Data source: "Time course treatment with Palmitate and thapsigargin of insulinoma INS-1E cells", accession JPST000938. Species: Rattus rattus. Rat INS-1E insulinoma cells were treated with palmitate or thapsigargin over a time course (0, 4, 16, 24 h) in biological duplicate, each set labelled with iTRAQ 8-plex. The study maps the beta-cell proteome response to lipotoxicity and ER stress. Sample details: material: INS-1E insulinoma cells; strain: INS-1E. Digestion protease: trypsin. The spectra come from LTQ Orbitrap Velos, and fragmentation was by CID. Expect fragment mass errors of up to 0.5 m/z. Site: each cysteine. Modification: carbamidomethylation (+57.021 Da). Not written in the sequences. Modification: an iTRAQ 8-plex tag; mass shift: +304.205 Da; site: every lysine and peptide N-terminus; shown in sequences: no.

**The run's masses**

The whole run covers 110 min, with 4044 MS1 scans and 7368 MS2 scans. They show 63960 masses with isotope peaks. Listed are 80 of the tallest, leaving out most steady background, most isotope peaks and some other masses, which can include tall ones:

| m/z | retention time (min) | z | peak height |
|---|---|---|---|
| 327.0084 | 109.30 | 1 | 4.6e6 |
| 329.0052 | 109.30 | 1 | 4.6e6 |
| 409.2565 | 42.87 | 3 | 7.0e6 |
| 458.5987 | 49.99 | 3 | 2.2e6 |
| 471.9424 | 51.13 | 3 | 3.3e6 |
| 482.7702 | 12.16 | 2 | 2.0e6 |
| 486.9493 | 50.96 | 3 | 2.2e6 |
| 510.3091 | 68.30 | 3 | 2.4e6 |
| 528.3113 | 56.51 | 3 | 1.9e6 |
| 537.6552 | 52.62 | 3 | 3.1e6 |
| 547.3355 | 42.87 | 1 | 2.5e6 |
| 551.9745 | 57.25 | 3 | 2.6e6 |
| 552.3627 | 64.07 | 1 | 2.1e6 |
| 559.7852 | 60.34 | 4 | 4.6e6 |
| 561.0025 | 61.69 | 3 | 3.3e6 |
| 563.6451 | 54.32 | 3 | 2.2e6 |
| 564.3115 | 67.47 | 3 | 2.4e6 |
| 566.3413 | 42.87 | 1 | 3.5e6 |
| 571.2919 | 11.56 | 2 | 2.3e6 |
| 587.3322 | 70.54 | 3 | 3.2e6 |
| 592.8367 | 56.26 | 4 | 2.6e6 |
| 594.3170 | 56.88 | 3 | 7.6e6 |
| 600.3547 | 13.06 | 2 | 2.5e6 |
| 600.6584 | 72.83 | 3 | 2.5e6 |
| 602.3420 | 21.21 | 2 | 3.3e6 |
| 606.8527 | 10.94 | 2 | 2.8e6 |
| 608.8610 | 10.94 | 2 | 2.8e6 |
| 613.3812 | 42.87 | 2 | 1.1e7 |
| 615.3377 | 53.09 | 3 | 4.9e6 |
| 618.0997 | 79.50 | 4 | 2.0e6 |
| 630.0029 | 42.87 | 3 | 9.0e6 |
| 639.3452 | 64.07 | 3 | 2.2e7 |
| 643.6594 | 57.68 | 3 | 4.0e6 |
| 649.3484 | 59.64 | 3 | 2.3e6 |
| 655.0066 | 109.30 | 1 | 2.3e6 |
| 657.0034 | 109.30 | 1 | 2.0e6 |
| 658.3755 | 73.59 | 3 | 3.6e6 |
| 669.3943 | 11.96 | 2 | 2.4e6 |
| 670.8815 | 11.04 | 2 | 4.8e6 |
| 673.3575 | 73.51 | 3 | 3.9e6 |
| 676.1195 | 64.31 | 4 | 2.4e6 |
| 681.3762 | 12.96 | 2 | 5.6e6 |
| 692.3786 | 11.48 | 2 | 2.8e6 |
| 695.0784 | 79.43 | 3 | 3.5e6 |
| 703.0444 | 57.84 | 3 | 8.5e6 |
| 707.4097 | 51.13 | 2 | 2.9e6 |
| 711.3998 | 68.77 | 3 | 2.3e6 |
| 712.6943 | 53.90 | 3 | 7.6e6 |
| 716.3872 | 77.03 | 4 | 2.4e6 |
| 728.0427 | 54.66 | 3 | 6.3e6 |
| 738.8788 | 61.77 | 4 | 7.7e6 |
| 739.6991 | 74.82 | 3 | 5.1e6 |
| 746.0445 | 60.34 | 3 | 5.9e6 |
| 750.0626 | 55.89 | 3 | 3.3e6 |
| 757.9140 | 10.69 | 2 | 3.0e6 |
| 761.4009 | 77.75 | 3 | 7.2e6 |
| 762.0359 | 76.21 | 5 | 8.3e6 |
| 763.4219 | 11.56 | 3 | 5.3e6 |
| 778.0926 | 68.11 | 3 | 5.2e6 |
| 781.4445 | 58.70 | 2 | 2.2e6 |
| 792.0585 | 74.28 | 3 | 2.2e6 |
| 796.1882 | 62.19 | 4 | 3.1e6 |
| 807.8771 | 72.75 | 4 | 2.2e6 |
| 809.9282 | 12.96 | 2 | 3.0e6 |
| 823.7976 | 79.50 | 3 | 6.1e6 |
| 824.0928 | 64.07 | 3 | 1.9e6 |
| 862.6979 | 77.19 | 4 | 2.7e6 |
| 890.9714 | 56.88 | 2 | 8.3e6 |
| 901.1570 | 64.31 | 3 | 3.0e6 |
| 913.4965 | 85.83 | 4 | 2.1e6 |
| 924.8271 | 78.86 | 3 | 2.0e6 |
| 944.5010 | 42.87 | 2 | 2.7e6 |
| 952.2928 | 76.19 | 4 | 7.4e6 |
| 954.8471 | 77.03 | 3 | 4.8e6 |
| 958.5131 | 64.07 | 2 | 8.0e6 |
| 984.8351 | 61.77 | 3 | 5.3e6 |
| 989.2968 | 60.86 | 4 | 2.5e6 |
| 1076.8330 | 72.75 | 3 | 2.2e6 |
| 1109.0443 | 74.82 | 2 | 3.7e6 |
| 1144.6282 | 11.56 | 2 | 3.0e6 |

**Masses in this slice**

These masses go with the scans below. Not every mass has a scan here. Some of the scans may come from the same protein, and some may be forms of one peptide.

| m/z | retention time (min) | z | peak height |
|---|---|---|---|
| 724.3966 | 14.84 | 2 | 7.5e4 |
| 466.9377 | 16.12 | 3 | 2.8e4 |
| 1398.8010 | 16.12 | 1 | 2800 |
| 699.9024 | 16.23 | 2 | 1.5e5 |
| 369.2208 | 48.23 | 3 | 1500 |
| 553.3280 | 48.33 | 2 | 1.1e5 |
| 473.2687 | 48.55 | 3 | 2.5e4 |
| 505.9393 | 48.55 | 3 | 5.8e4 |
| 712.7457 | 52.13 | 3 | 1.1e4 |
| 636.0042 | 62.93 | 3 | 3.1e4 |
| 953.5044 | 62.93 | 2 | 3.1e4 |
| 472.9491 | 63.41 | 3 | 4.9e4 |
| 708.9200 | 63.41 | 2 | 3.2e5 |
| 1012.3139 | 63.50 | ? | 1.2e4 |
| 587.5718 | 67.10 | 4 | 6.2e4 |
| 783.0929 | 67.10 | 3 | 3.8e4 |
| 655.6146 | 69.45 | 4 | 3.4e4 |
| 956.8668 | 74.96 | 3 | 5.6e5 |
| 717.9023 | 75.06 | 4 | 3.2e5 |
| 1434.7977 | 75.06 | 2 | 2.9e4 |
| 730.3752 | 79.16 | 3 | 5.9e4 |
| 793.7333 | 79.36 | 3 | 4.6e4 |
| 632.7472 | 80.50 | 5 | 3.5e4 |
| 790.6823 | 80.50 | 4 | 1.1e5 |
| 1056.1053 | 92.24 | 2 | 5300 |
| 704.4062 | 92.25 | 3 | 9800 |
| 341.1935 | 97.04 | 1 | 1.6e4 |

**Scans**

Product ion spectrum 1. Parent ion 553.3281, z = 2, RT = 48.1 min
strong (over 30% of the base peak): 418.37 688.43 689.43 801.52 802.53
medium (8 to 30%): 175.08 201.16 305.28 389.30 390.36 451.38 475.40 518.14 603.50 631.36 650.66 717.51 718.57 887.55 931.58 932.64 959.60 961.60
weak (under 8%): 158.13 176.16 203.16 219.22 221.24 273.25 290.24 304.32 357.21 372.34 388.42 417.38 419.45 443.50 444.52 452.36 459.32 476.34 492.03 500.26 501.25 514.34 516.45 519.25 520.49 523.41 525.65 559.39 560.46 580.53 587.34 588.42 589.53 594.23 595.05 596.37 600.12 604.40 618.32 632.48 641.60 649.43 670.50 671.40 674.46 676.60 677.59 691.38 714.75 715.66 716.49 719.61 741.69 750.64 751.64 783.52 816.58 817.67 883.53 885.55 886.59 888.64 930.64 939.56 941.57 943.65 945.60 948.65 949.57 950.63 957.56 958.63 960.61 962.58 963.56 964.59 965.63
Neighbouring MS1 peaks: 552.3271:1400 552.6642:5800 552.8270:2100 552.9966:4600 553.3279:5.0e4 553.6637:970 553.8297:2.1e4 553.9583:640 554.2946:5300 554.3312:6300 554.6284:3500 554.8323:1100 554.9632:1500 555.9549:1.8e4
Peak annotations: y1 +R (175.08), y2 +D (290.24), y3 +V (389.30), y5 +LE (631.36), y6 +G (688.43), b1 +I (418.37), b2 +G (475.40), b3 +L (588.42), b4 +E (717.51), b5 +V (816.58), b6 +D (931.58), y1-NH3 (158.13), y4-H2O (500.26), y4-NH3 (501.25), y6-H2O (670.50), y6-NH3 (671.40), a3 (560.46), b1+i (419.45), b2+i (476.34), y6+i (689.43), b4+i (718.57), b5+i (817.67), b6+i (932.64)
Peptide matches:
#1 IGLEVDR (very strong, 99%)
Protein: YTH domain-containing protein 1 (Ythdc1, Q9QY02, Rattus norvegicus)

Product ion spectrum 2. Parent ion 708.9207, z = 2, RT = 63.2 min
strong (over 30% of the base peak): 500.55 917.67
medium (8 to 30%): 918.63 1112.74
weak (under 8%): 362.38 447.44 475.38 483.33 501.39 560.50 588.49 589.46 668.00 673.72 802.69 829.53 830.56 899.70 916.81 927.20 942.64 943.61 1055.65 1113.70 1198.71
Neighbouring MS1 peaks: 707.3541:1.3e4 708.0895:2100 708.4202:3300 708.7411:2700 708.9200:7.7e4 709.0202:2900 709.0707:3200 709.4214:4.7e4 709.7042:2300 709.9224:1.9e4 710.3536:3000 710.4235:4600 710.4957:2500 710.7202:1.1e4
Peak annotations: y4 (500.55), y7 +LTD (829.53), y8 +L (942.64), b1 +G (362.38), b2 +L (475.38), b3 +L (588.49), b5 +LT (802.69), b6 +D (917.67), y4-NH3 (483.33), b6-H2O (899.70), a2 (447.44), a3 (560.50), y4+i (501.39), b3+i (589.46), y7+i (830.56), b6+i (918.63), y8+i (943.61)
Peptide matches:
#1 GLLLTDPVER (very strong, 99%)
Protein: Golgin A7 family, member B (Golga7b, A0ABK0LAJ0, Rattus norvegicus)

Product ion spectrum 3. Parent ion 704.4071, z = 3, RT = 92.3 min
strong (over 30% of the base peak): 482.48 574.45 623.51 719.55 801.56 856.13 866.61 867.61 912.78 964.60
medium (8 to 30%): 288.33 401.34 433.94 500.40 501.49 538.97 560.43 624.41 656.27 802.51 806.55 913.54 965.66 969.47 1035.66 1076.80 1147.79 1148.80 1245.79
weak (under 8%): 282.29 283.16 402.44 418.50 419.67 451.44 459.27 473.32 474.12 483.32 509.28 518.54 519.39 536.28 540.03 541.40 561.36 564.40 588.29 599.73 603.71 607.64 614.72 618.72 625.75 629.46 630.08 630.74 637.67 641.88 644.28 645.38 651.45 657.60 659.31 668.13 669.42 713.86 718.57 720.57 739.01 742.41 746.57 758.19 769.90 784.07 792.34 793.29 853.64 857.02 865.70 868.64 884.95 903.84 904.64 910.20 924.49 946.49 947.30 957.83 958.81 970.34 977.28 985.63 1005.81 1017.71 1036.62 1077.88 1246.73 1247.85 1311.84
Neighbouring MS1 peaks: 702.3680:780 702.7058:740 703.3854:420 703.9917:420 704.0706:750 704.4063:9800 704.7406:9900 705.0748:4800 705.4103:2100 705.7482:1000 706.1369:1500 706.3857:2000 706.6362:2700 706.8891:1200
Peak annotations: y2 +LR (288.33), y3 +L (401.34), y4 +V (500.40), y5 +E (629.46), y7 +DG (801.56), y8 +Y (964.60), y9 +A (1035.66), y11 +PI (1245.79), y11^2 (623.51), b1 +L (418.50), b4 +TSL (719.55), b5 +F (866.61), b5^2 (433.94), b7 +PI (1076.80), b7^2 (538.97), b8 +A (1147.79), b8^2 (574.45), b9^2 +Y (656.27), b12^2 +DGE (806.55), b13^2 +V (856.13), b14^2 +L (912.78), b15^2 +L (969.47), y4-H2O or b6^2 (482.48), y3+i (402.44), b4+i (720.57), y7+i (802.51), b5+i (867.61), y8+i (965.66), y9+i (1036.62), b7+i (1077.88), y11+i (1246.73)
Peptide matches:
#1 LTSLFPIAYDGEVLLR (very strong, 99%)
Protein: RCR-type E3 ubiquitin transferase (Mycbp2, A0A8I6A2N3, Rattus norvegicus)

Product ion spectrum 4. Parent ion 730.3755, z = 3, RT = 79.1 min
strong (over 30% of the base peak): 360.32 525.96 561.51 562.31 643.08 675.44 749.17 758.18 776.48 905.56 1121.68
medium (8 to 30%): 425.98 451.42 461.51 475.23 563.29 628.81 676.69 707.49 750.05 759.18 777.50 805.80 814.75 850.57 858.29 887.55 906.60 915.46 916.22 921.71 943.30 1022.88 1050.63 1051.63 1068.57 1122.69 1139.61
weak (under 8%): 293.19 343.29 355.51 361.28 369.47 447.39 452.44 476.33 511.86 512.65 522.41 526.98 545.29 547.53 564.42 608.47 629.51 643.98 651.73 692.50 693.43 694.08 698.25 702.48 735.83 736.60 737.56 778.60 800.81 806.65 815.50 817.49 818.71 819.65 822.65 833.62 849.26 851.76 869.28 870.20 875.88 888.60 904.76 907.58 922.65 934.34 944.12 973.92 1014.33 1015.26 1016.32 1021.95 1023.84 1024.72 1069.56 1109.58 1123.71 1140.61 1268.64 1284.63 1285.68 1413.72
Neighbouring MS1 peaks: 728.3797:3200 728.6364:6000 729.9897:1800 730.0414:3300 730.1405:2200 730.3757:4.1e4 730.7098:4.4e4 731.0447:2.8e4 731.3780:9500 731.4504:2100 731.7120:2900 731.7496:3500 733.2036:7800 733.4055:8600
Peak annotations: y3 +ANR (360.32), y4 +D (475.23), y5 +S (562.31), y6 +L (675.44), y7 +T (776.48), y8 +E (905.56), y9 +Y (1068.57), y10 +A (1139.61), y11 +E (1268.64), b2 +FR (608.47), b4 +EI (850.57), b4^2 (425.98), b5 +A (921.71), b5^2 (461.51), b6 +E (1050.63), b7 +A (1121.68), b7^2 (561.51), b8^2 +Y (643.08), b9 +E (1413.72), b9^2 (707.49), b10^2 +T (758.18), b11^2 +L (814.75), b12^2 +S (858.29), b13^2 +D (915.46), y3-NH3 (343.29), y5-NH3 (545.29), b10-H2O^2 (749.17), b6^2 or y9-H2O^2 (525.96), y3+i (361.28), y4+i (476.33), y5+i (563.29), y7+i (777.50), b4+i (851.76), y8+i (906.60), b5+i (922.65), b6+i (1051.63), y9+i (1069.56), b7+i (1122.69), y10+i (1140.61)
Peptide matches:
#1 FREIAEAYETLSDANR (very strong, 99%)
Protein: DnaJ homolog subfamily B member 9 (Dnajb9, P97554, Rattus norvegicus)

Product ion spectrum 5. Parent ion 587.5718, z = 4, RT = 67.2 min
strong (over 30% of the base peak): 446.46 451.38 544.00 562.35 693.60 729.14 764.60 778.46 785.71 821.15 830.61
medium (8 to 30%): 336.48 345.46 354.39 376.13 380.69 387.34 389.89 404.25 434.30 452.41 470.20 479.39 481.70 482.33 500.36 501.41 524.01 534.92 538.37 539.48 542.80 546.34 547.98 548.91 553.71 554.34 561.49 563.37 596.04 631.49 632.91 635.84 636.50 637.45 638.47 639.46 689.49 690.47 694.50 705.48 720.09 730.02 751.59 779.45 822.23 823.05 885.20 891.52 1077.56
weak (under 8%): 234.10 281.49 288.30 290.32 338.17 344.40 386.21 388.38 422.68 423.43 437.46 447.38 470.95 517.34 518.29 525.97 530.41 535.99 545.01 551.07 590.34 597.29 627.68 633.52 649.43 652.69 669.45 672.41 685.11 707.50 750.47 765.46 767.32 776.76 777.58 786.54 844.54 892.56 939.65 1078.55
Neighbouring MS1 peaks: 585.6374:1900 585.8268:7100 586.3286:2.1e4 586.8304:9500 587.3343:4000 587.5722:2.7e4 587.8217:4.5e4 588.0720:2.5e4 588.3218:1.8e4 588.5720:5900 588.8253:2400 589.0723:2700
Peak annotations: y1 +K (451.38), y3 +QQ (707.50), y3^2 (354.39), y5^2 +HI (479.39), y6^2 +E (544.00), y8^2 +LA (635.84), y9^2 +D (693.60), y10^2 +A (729.14), y11^2 +L (785.71), b1 +E (434.30), b2 +Q (562.35), b3 +S (649.43), b4 +E (778.46), b5 +L (891.52), b5^2 (446.46), b7 +AD (1077.56), b7^2 (539.48), b8^2 +L (596.04), b11^2 +AEH (764.60), b12^2 +I (821.15), y3-H2O (689.49), y5-H2O (939.65), b9^2 or b3-H2O (631.49), y1+i (452.41), b2+i (563.37), y3-H2O+i (690.47), b4+i (779.45), b5+i (892.56), b7+i (1078.55)
Peptide matches:
#1 EQSELADLAEHIQQK (very strong, 99%)
Protein: Conserved oligomeric Golgi complex subunit 3 (Cog3, A0ABK0LEZ8, Rattus norvegicus)

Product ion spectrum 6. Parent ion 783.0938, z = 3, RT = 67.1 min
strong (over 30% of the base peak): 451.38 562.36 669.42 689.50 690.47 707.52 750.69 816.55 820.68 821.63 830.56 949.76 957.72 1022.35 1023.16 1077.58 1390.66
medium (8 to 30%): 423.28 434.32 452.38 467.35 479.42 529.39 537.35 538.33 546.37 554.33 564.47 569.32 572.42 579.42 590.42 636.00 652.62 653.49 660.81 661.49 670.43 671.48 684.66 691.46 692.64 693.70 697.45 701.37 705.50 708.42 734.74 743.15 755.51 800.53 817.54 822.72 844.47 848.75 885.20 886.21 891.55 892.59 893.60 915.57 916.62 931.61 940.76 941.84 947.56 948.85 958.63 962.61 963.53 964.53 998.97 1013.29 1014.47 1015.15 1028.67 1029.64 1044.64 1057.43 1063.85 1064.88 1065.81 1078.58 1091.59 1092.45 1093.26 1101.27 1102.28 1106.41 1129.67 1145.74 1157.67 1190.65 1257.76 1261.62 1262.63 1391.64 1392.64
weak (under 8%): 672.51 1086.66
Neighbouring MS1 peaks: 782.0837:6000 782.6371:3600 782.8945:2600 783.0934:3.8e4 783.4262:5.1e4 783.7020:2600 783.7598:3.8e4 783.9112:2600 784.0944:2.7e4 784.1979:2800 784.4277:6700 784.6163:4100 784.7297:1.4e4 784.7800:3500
The same neutral mass as scan 5, at another charge and at about the same time. Shared peaks include scan 5's b1, b2, b5, b7, y1, y3, y8^2 and y9^2.
Peak annotations: y1 +K (451.38), y2 +Q (579.42), y3 +Q (707.52), y4 +I (820.68), y6 +EH (1086.66), y7 +A (1157.67), y8^2 +L (636.00), y9^2 +D (693.70), y13^2 (893.60), b1 +E (434.32), b2 +Q (562.36), b5 +SEL (891.55), b6 +A (962.61), b7 +D (1077.58), b8 +L (1190.65), b9 +A (1261.62), b10 +E (1390.66), y3-H2O (689.50), y5 or y14^2 (957.72), y1+i (452.38), b7+i (1078.58), b9+i (1262.63), b10+i (1391.64)
Peptide matches:
#1 EQSELADLAEHIQQK (very strong, 99%)
Protein: Conserved oligomeric Golgi complex subunit 3 (Cog3, A0ABK0LEZ8, Rattus norvegicus)

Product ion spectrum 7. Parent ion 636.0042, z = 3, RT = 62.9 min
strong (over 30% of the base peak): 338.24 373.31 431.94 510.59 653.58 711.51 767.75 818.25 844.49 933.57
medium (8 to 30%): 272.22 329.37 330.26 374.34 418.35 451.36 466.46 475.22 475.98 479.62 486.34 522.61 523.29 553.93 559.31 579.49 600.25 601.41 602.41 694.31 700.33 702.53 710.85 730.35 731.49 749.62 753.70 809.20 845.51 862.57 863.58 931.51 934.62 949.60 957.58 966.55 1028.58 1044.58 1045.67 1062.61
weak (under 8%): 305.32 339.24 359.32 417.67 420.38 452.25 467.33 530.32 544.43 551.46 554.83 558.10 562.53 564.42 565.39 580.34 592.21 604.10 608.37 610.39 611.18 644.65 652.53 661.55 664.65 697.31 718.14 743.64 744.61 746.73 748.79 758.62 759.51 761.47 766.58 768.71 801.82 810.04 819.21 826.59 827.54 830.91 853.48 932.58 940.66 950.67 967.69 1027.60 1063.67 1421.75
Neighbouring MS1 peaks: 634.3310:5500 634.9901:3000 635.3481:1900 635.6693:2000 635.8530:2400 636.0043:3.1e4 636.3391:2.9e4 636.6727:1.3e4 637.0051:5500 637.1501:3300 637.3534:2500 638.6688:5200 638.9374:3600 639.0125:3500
Peak annotations: y2 +PR (272.22), y3 +T (373.31), y4 +I (486.34), y5 +D (601.41), y6 +E (730.35), y7 +N (844.49), y8 +I (957.58), y8^2 (479.62), y9 +S (1044.58), y10^2 +I (579.49), b1 +L (418.35), b5 (862.57), b5^2 (431.94), b6 +S (949.60), b7 +I (1062.61), b9^2 +NE (653.58), b10^2 +D (710.85), b11^2 +I (767.75), b12^2 +T (818.25), y9-NH3 (1027.60), b6-H2O (931.51), b7-NH3 (1045.67), b12-H2O^2 (809.20), y3+i (374.34), b5+i (863.58), b6+i (950.67), b7+i (1063.67)
Peptide matches:
#1 LGCNISINEDITPR (very strong, 99%)
Protein: AMSH-like protease (Stambpl1, M0RA63, Rattus norvegicus)

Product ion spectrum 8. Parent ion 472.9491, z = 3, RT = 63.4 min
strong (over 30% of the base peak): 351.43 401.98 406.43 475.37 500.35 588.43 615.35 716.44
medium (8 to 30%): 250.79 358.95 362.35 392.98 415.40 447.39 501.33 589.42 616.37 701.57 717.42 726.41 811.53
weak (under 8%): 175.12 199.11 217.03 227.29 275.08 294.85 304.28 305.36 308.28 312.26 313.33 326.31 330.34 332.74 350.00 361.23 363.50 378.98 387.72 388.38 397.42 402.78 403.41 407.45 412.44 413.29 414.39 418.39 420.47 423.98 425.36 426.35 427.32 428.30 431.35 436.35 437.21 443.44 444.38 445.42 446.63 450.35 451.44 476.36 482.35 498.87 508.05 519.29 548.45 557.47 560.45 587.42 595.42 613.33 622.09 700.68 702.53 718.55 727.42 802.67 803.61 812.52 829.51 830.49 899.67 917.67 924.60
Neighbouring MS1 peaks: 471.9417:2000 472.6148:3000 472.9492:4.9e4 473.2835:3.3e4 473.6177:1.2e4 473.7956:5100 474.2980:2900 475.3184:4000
Same neutral mass as scan 2, at another charge and at about the same time. Recurring here: scan 2's b1, b2, b3, b5, b6, y4 and y7.
Peak annotations: y1 +R (175.12), y2 +E (304.28), y3 +V (403.41), y4 +P (500.35), y4^2 (250.79), y5 +D (615.35), y5^2 (308.28), y6 +T (716.44), y6^2 (358.95), y7 +L (829.51), y7^2 (415.40), b1 +G (362.35), b2 +L (475.37), b3 +L (588.43), b4 +L (701.57), b4^2 (351.43), b5 +T (802.67), b5^2 (401.98), b6 +D (917.67), b7^2 +P (508.05), b9^2 +VE (622.09), y7-H2O (811.53), y7-H2O^2 (406.43), y8-H2O (924.60), b5-H2O^2 (392.98), b8-H2O^2 (548.45), a2 (447.39), a3 (560.45), b1+i (363.50), b2+i (476.36), y4+i (501.33), b3+i (589.42), y5+i (616.37), b4+i (702.53), y6+i (717.42), b5+i (803.61), y7+i (830.49)
Peptide matches:
#1 GLLLTDPVER (very strong, 99%)
Protein: Golgin A7 family, member B (Golga7b, A0ABK0LAJ0, Rattus norvegicus)

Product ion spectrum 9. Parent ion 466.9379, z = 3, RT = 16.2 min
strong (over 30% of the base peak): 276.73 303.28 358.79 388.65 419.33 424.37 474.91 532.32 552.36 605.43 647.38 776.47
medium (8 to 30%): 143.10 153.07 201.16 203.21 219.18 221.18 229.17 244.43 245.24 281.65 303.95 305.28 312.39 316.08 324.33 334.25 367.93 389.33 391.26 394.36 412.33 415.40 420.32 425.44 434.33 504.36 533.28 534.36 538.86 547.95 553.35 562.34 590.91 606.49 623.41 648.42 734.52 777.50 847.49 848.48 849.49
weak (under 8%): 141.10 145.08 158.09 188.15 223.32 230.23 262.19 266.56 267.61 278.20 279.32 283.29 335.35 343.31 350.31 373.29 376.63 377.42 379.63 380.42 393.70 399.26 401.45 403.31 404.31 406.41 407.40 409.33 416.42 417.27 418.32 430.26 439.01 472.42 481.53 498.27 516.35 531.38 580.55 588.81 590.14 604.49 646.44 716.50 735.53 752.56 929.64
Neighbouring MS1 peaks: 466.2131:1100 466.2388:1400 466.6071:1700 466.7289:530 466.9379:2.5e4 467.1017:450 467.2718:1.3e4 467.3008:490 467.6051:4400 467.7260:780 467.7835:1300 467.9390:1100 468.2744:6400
Peak annotations: y2 +TK (552.36), y2^2 (276.73), y3 +A (623.41), y3^2 (312.39), y4 +E (752.56), b1 +N (419.33), b2 +I (532.32), b3 +D (647.38), b4 +E (776.47), b4^2 (388.65), b5 +A (847.49), b5^2 (424.37), b6^2 +T (474.91), y3-H2O (605.43), y4-H2O^2 (367.93), y5-H2O (849.49), b5-H2O^2 (415.40), a1 (391.26), a2 (504.36), y5^2 or y1-NH3 (434.33), b1+i (420.32), b2+i (533.28), y2+i (553.35), y3-H2O+i (606.49), b3+i (648.42), b4+i (777.50), b5+i (848.48)
Peptide matches:
#1 NIDEATK (very strong, 98%)
Protein: Glycylpeptide N-tetradecanoyltransferase (Nmt2, A0A8I5ZLL5, Rattus norvegicus)

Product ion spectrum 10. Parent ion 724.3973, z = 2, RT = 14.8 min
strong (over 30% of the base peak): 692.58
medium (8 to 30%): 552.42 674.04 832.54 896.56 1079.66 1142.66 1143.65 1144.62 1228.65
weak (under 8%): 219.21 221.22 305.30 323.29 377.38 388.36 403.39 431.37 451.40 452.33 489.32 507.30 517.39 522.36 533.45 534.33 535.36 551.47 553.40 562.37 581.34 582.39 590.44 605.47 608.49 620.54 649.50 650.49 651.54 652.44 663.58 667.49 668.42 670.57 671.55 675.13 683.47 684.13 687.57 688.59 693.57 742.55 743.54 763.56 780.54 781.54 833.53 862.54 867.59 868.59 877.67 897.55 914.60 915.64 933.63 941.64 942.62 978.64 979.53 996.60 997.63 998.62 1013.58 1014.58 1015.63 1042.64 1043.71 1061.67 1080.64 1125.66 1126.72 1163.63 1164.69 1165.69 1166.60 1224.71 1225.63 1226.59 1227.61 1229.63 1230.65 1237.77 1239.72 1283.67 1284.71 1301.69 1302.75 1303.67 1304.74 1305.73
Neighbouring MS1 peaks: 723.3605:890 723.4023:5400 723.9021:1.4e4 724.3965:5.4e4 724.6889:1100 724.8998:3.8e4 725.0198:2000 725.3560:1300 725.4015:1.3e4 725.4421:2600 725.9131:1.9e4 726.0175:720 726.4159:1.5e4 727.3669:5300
Peak annotations: y1 +K (451.40), y2 +T (552.42), y3 +D (667.49), y5 +SI (867.59), y6 +E (996.60), b1 +M[Oxidation] (452.33), b2 +E (581.34), b3 +S (668.42), b4 +I (781.54), b5 +D (896.56), b5+i (897.55)
Peptide matches:
#1 M[Oxidation]ESIDTK (strong, 90%)
Protein: YTH domain-containing protein 1 (Ythdc1, Q9QY02, Rattus norvegicus)

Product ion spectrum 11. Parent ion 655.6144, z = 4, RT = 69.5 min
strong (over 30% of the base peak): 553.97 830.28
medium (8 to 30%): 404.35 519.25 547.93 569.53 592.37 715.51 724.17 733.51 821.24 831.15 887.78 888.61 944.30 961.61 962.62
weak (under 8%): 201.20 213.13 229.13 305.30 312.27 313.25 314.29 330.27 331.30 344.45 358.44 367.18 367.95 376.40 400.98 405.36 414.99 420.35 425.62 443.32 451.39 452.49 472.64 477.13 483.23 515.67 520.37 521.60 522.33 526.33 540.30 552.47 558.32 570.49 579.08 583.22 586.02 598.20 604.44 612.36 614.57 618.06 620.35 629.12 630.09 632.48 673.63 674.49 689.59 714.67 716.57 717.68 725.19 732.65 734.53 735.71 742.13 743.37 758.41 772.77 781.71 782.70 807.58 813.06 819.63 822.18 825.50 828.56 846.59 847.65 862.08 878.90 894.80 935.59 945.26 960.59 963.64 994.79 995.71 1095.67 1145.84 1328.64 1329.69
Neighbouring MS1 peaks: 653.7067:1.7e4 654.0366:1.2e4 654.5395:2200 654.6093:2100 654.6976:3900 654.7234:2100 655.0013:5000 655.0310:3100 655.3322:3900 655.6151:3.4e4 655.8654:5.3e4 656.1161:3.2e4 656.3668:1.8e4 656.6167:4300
Peak annotations: y2 +RR (331.30), y10^2 (569.53), y13^2 +TAH (724.17), y15^2 +PD (830.28), y15^3 (553.97), y16^2 +D (887.78), y16^3 (592.37), y17^2 +L (944.30), b1 +V (404.35), b2 +D (519.25), b3 +L (632.48), b4 +T (733.51), b5 +L (846.59), b6 +D (961.61), y15-H2O^2 (821.24), b5-H2O (828.56), a3 (604.44), b1+i (405.36), b2+i (520.37), b4+i (734.53), b5+i (847.65), b6+i (962.62)
Peptide matches:
#1 VDLTLDPDTAHPALLLSPDRR (very strong, 99%)
Protein: Tripartite motif-containing 41 (Trim41, F1LMK2, Rattus norvegicus)

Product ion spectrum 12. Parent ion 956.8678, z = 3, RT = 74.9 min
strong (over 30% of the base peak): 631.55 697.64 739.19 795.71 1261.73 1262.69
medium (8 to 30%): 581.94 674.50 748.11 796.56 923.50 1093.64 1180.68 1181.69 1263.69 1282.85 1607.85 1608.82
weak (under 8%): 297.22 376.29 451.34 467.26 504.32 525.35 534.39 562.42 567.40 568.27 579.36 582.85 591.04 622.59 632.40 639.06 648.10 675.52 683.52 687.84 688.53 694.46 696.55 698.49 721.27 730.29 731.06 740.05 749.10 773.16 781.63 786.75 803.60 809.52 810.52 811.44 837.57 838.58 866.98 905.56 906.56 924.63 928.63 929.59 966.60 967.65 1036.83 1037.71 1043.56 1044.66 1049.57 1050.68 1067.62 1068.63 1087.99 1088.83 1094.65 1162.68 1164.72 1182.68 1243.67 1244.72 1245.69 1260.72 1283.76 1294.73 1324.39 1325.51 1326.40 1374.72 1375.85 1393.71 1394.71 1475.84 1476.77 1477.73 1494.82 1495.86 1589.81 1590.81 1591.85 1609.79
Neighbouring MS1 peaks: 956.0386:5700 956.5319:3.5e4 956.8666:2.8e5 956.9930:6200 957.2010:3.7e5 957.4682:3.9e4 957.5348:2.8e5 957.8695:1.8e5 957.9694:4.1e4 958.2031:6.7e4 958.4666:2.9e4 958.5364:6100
Peak annotations: y1 +K (451.34), y2 +Q (579.36), y3 +D (694.46), y5 +QT (923.50), y7 +GI (1093.64), y8 +A (1164.72), y9 +P (1261.73), y9^2 (631.55), y10 +I (1374.72), y11 +T (1475.84), b1 +A (376.29), b2 +Q (504.32), b4 +GL (674.50), b5 +Y (837.57), b6 +E (966.60), b7 +T (1067.62), b8 +I (1180.68), b9 +N (1294.73), b10 +V (1393.71), b10^2 (697.64), b11 +T (1494.82), b11^2 (748.11), b12 +I (1607.85), y2-NH3 (562.42), b7-H2O (1049.57), b8-H2O (1162.68), b12-H2O^2 (795.71), a5 (809.52), b4+i (675.52), b5+i (838.58), y5+i (924.63), b6+i (967.65), b7-H2O+i (1050.68), b7+i (1068.63), y7+i (1094.65), b8+i (1181.69), y9+i (1262.69), b10+i (1394.71), b11+i (1495.86), b12+i (1608.82)
Peptide matches:
#1 AQGLYETINVTIPAGIQTDQK (very strong, 99%)
Protein: DnaJ homolog subfamily A member 3, mitochondrial (Dnaja3, A6K4R9, Rattus norvegicus)

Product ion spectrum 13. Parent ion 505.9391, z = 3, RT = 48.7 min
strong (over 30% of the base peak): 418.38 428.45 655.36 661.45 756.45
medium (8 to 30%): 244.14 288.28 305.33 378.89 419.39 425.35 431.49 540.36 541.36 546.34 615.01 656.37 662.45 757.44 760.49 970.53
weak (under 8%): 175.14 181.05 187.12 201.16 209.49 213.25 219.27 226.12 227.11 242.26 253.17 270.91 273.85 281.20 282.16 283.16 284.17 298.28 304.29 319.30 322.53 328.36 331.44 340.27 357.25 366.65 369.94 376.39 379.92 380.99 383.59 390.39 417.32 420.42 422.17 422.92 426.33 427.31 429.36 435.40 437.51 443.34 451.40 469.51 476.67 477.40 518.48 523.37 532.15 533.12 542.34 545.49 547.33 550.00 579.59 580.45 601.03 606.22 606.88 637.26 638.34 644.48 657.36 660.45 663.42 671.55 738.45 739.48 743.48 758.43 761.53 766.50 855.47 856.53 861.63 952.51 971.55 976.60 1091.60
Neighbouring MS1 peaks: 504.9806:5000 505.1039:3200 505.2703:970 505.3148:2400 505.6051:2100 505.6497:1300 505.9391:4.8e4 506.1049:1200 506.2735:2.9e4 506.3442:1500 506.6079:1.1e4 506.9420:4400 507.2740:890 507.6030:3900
Peak annotations: y1 +R (175.14), y2 +I (288.28), y3 +H (425.35), y4 +D (540.36), y5 +D (655.36), y5^2 (328.36), y6 +T (756.45), y6^2 (378.89), y7 +V (855.47), y7^2 (428.45), y8 +D (970.53), b1 +L (418.38), b3 +QD (661.45), b4 +V (760.49), b5 +T (861.63), b5^2 (431.49), b6 +D (976.60), b7 +D (1091.60), b8^2 +H (615.01), y4-NH3 (523.37), b4-NH3 (743.48), a1 (390.39), b2 or b7^2 (546.34), b1+i (419.39), y3+i (426.33), y5+i (656.37), b3+i (662.45), y6+i (757.44), b4+i (761.53), y7+i (856.53), y8+i (971.55)
Peptide matches:
#1 LQDVTDDHIR (very strong, 99%)
Protein: Flavin reductase (NADPH) (Blvrb, A0A8I5ZUN1, Rattus norvegicus)

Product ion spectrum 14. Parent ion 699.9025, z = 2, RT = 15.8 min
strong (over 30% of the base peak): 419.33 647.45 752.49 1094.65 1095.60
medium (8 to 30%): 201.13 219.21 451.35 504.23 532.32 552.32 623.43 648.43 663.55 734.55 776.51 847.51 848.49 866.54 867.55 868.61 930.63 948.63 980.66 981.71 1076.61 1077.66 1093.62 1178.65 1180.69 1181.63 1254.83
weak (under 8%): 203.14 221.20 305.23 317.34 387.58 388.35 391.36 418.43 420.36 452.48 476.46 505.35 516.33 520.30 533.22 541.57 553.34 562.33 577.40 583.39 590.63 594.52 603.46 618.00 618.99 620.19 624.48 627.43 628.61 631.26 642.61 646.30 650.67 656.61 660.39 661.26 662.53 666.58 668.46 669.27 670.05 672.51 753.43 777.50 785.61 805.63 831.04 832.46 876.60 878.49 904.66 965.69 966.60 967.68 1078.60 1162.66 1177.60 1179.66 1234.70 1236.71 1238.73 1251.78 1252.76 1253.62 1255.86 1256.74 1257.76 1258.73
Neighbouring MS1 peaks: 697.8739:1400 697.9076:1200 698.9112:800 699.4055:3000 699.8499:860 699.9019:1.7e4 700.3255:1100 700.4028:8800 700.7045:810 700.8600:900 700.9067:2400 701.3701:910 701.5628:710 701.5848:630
Same neutral mass as scan 9, in a different charge state and at about the same time. The peaks in common include scan 9's b1, b2, b3, b4, b5, y2, y3 and y4.
Peak annotations: y1 +K (451.35), y2 +T (552.32), y3 +A (623.43), y4 +E (752.49), y5 +D (867.55), y6 +I (980.66), b1 +N (419.33), b2 +I (532.32), b3 +D (647.45), b4 +E (776.51), b5 +A (847.51), b6 +T (948.63), y4-H2O (734.55), b6-H2O (930.63), a1 (391.36), b1+i (420.36), y1+i (452.48), b2+i (533.22), y2+i (553.34), y3+i (624.48), b3+i (648.43), y4+i (753.43), b4+i (777.50), b5+i (848.49), y5+i (868.61), y6+i (981.71)
Peptide matches:
#1 NIDEATK (very strong, 99%)
Protein: Glycylpeptide N-tetradecanoyltransferase (Nmt2, A0A8I5ZLL5, Rattus norvegicus)

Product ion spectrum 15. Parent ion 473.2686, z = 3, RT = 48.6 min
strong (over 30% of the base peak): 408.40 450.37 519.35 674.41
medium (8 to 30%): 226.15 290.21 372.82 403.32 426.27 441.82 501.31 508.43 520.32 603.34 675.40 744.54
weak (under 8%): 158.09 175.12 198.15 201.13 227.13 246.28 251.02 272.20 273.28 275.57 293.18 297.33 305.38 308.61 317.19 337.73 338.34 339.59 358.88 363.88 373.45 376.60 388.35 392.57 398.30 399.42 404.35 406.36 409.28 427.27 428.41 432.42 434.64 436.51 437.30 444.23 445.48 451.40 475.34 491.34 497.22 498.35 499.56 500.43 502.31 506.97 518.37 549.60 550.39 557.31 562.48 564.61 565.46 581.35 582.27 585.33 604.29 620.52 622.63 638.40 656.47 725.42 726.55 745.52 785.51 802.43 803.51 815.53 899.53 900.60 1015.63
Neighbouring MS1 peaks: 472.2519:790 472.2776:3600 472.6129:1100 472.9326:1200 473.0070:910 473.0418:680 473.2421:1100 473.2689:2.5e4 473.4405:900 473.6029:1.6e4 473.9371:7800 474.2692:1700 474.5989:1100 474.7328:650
Peak annotations: y1 +R (175.12), y2 +D (290.21), y3 +L (403.32), y5 +EA (603.34), y6 +A (674.41), y6^2 (337.73), y7 +Q (802.43), y8^2 +P (450.37), y9^2 +L (506.97), b1 +T (406.36), b2 +L (519.35), b4 +PQ (744.54), b4^2 (372.82), b5 +A (815.53), b5^2 (408.40), b7^2 +EA (508.43), y5-H2O (585.33), b2-H2O (501.31), b5-H2O^2 (399.42), a2 (491.34), y3+i (404.35), b2-H2O+i (502.31), b2+i (520.32), y5+i (604.29), y6+i (675.40), b4+i (745.52), y7+i (803.51)
Peptide matches:
#1 TLPQAEALDR (very strong, 99%)
Protein: GTP:AMP phosphotransferase AK3, mitochondrial (Ak3, A0A8I6G902, Rattus norvegicus)

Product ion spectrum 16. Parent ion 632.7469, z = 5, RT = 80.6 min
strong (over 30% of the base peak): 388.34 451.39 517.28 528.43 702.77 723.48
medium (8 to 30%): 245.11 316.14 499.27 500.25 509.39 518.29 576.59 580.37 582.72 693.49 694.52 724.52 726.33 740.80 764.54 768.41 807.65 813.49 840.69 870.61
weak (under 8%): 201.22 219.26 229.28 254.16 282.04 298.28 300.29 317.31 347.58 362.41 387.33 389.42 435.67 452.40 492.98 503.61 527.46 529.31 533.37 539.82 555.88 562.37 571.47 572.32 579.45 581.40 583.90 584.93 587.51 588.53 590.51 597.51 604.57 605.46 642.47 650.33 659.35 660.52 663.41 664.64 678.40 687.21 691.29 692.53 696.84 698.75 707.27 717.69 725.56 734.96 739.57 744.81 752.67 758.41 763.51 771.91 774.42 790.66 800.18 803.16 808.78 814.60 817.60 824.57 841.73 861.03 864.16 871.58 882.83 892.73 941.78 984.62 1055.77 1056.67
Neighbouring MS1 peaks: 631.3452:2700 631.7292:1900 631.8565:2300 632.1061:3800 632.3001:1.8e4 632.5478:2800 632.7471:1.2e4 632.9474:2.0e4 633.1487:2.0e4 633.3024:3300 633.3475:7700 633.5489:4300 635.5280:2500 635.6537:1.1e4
Peak annotations: y1 +K (451.39), y2 +E (580.37), y3 +L (693.49), y4 +F (840.69), y12^3 (702.77), y13^3 +A (726.33), y15^3 +FN (813.49), b2 +GF (509.39), b4 +DV (723.48), b5 +F (870.61), b6 +N (984.62), b7^2 +A (528.43), y2-H2O (562.37), y1+i (452.40), y2+i (581.40), y3+i (694.52), b4+i (724.52), y4+i (841.73), b5+i (871.58)
Peptide matches:
#1 GFDVFNALDLM[Oxidation]ENKTFLEK (very strong, 99%)
Protein: Glycylpeptide N-tetradecanoyltransferase (Nmt2, A0A8I5ZLL5, Rattus norvegicus)

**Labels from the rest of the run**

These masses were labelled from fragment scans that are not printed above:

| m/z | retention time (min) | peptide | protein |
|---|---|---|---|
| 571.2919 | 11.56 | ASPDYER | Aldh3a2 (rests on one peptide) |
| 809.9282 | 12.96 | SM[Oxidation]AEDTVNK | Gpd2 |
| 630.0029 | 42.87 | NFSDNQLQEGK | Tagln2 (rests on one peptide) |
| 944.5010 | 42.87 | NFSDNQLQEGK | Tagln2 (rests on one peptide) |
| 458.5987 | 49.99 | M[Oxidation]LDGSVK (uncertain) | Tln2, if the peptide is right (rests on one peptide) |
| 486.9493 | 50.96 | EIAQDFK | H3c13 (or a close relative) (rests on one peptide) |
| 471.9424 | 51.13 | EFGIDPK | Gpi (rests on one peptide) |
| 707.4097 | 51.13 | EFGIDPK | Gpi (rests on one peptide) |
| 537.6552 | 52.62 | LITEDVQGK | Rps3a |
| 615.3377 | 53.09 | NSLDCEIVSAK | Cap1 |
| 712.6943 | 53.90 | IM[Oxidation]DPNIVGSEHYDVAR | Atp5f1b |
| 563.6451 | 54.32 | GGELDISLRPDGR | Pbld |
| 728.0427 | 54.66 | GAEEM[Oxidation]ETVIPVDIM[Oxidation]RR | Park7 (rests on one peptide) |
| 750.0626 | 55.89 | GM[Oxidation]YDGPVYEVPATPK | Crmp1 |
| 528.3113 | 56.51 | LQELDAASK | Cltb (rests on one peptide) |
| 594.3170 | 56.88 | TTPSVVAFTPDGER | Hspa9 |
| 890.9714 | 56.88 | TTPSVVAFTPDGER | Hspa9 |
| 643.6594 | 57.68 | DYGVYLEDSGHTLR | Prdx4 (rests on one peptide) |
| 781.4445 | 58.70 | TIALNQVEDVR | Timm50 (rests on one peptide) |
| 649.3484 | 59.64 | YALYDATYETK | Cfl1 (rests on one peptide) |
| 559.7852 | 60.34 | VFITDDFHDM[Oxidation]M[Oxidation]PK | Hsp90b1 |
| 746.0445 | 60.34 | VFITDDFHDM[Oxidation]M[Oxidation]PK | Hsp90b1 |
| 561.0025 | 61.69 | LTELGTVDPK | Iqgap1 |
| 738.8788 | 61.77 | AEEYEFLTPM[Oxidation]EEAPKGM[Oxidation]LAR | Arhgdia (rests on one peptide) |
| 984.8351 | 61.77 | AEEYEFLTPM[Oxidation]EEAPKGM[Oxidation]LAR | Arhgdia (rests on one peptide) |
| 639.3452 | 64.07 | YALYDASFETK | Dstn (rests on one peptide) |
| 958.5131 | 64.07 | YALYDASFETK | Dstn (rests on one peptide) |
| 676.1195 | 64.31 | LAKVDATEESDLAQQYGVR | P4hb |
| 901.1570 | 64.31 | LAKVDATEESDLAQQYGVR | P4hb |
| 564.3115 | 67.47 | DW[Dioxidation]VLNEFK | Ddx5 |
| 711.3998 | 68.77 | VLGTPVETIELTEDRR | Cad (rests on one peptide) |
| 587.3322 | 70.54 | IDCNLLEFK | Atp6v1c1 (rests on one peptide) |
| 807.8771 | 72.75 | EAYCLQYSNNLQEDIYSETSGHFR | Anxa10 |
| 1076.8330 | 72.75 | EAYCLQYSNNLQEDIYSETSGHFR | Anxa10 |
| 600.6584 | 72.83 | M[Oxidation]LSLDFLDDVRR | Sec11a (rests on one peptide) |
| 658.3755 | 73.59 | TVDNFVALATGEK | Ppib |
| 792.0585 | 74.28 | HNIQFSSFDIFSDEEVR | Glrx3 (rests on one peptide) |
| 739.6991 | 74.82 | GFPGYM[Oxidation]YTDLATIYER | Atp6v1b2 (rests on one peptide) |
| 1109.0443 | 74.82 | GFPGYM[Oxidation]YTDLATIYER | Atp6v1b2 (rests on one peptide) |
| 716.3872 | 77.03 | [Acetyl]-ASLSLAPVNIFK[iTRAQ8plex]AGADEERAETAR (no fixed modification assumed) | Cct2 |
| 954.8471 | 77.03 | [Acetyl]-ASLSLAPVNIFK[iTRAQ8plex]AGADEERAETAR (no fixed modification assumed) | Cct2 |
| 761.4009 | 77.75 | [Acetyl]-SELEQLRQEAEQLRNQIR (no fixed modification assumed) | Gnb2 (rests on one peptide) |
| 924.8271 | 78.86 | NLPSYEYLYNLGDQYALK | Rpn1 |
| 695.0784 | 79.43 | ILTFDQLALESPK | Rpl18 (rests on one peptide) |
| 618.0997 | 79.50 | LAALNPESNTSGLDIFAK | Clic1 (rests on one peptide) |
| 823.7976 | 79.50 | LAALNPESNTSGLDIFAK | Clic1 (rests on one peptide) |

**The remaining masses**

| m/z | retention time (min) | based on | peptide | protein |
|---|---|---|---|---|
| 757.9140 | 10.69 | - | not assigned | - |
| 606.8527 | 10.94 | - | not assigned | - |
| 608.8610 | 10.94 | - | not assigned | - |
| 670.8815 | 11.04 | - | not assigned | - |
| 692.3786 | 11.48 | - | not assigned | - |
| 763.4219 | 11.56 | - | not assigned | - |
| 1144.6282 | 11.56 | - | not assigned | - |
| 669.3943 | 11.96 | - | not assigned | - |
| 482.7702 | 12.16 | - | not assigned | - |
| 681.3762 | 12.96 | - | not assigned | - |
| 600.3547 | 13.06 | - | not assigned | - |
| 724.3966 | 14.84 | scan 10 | M[Oxidation]ESIDTK | Ythdc1 |
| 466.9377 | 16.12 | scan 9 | NIDEATK | Nmt2 |
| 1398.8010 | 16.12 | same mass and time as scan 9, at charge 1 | NIDEATK | Nmt2 |
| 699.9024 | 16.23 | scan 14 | NIDEATK | Nmt2 |
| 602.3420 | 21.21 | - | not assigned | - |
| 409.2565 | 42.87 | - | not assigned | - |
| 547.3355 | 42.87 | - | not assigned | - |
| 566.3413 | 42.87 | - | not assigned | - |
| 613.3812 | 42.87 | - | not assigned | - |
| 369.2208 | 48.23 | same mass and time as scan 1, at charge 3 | IGLEVDR | Ythdc1 |
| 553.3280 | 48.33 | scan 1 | IGLEVDR | Ythdc1 |
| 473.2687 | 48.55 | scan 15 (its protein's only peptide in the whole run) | TLPQAEALDR | Ak3 (rests on one peptide) |
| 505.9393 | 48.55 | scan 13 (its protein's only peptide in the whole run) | LQDVTDDHIR | Blvrb (rests on one peptide) |
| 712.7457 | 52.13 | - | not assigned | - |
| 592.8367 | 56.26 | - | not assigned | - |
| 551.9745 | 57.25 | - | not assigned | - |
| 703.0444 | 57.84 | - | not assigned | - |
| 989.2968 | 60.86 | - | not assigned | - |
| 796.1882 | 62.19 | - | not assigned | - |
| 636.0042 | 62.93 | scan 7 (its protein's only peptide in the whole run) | LGCNISINEDITPR | Stambpl1 (rests on one peptide) |
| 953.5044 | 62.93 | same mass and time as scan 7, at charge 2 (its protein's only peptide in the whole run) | LGCNISINEDITPR | Stambpl1 (rests on one peptide) |
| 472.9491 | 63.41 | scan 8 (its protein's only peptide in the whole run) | GLLLTDPVER | Golga7b (rests on one peptide) |
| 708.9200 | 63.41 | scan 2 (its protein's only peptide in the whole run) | GLLLTDPVER | Golga7b (rests on one peptide) |
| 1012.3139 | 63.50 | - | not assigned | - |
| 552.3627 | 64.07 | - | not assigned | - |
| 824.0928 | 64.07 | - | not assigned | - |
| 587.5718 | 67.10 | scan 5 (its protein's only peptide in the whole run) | EQSELADLAEHIQQK | Cog3 (rests on one peptide) |
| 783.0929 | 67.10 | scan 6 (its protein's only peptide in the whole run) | EQSELADLAEHIQQK | Cog3 (rests on one peptide) |
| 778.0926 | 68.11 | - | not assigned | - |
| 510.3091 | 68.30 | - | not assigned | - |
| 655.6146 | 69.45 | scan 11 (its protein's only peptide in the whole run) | VDLTLDPDTAHPALLLSPDRR | Trim41 (rests on one peptide) |
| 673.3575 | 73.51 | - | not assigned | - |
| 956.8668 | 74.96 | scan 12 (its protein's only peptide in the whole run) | AQGLYETINVTIPAGIQTDQK | Dnaja3 (rests on one peptide) |
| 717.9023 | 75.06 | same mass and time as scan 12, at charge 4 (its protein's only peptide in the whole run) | AQGLYETINVTIPAGIQTDQK | Dnaja3 (rests on one peptide) |
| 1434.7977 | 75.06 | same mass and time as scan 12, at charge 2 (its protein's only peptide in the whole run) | AQGLYETINVTIPAGIQTDQK | Dnaja3 (rests on one peptide) |
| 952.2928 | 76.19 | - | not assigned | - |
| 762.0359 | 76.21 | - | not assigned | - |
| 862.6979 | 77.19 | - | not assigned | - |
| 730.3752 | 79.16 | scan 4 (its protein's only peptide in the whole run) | FREIAEAYETLSDANR | Dnajb9 (rests on one peptide) |
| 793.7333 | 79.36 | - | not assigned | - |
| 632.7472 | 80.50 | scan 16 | GFDVFNALDLM[Oxidation]ENKTFLEK | Nmt2 |
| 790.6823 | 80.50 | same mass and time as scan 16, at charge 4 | GFDVFNALDLM[Oxidation]ENKTFLEK | Nmt2 |
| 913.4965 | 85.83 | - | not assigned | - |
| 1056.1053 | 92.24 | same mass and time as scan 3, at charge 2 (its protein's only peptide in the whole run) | LTSLFPIAYDGEVLLR | Mycbp2 (rests on one peptide) |
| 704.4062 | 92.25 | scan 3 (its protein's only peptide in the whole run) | LTSLFPIAYDGEVLLR | Mycbp2 (rests on one peptide) |
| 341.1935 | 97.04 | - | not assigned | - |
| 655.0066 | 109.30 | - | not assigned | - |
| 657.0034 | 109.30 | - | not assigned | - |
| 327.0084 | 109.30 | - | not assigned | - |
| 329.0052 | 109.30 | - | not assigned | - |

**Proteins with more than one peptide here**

- Scans 1 and 10: 2 peptides of YTH domain-containing protein 1 (Ythdc1, Q9QY02, Rattus norvegicus). These scans cover residues 52-58 and 155-161 of its 738 residues.
- Scans 9, 14 and 16: 2 peptides of Glycylpeptide N-tetradecanoyltransferase (Nmt2, A0A8I5ZLL5, Rattus norvegicus). These scans cover residues 141-147 and 479-497 of its 529 residues.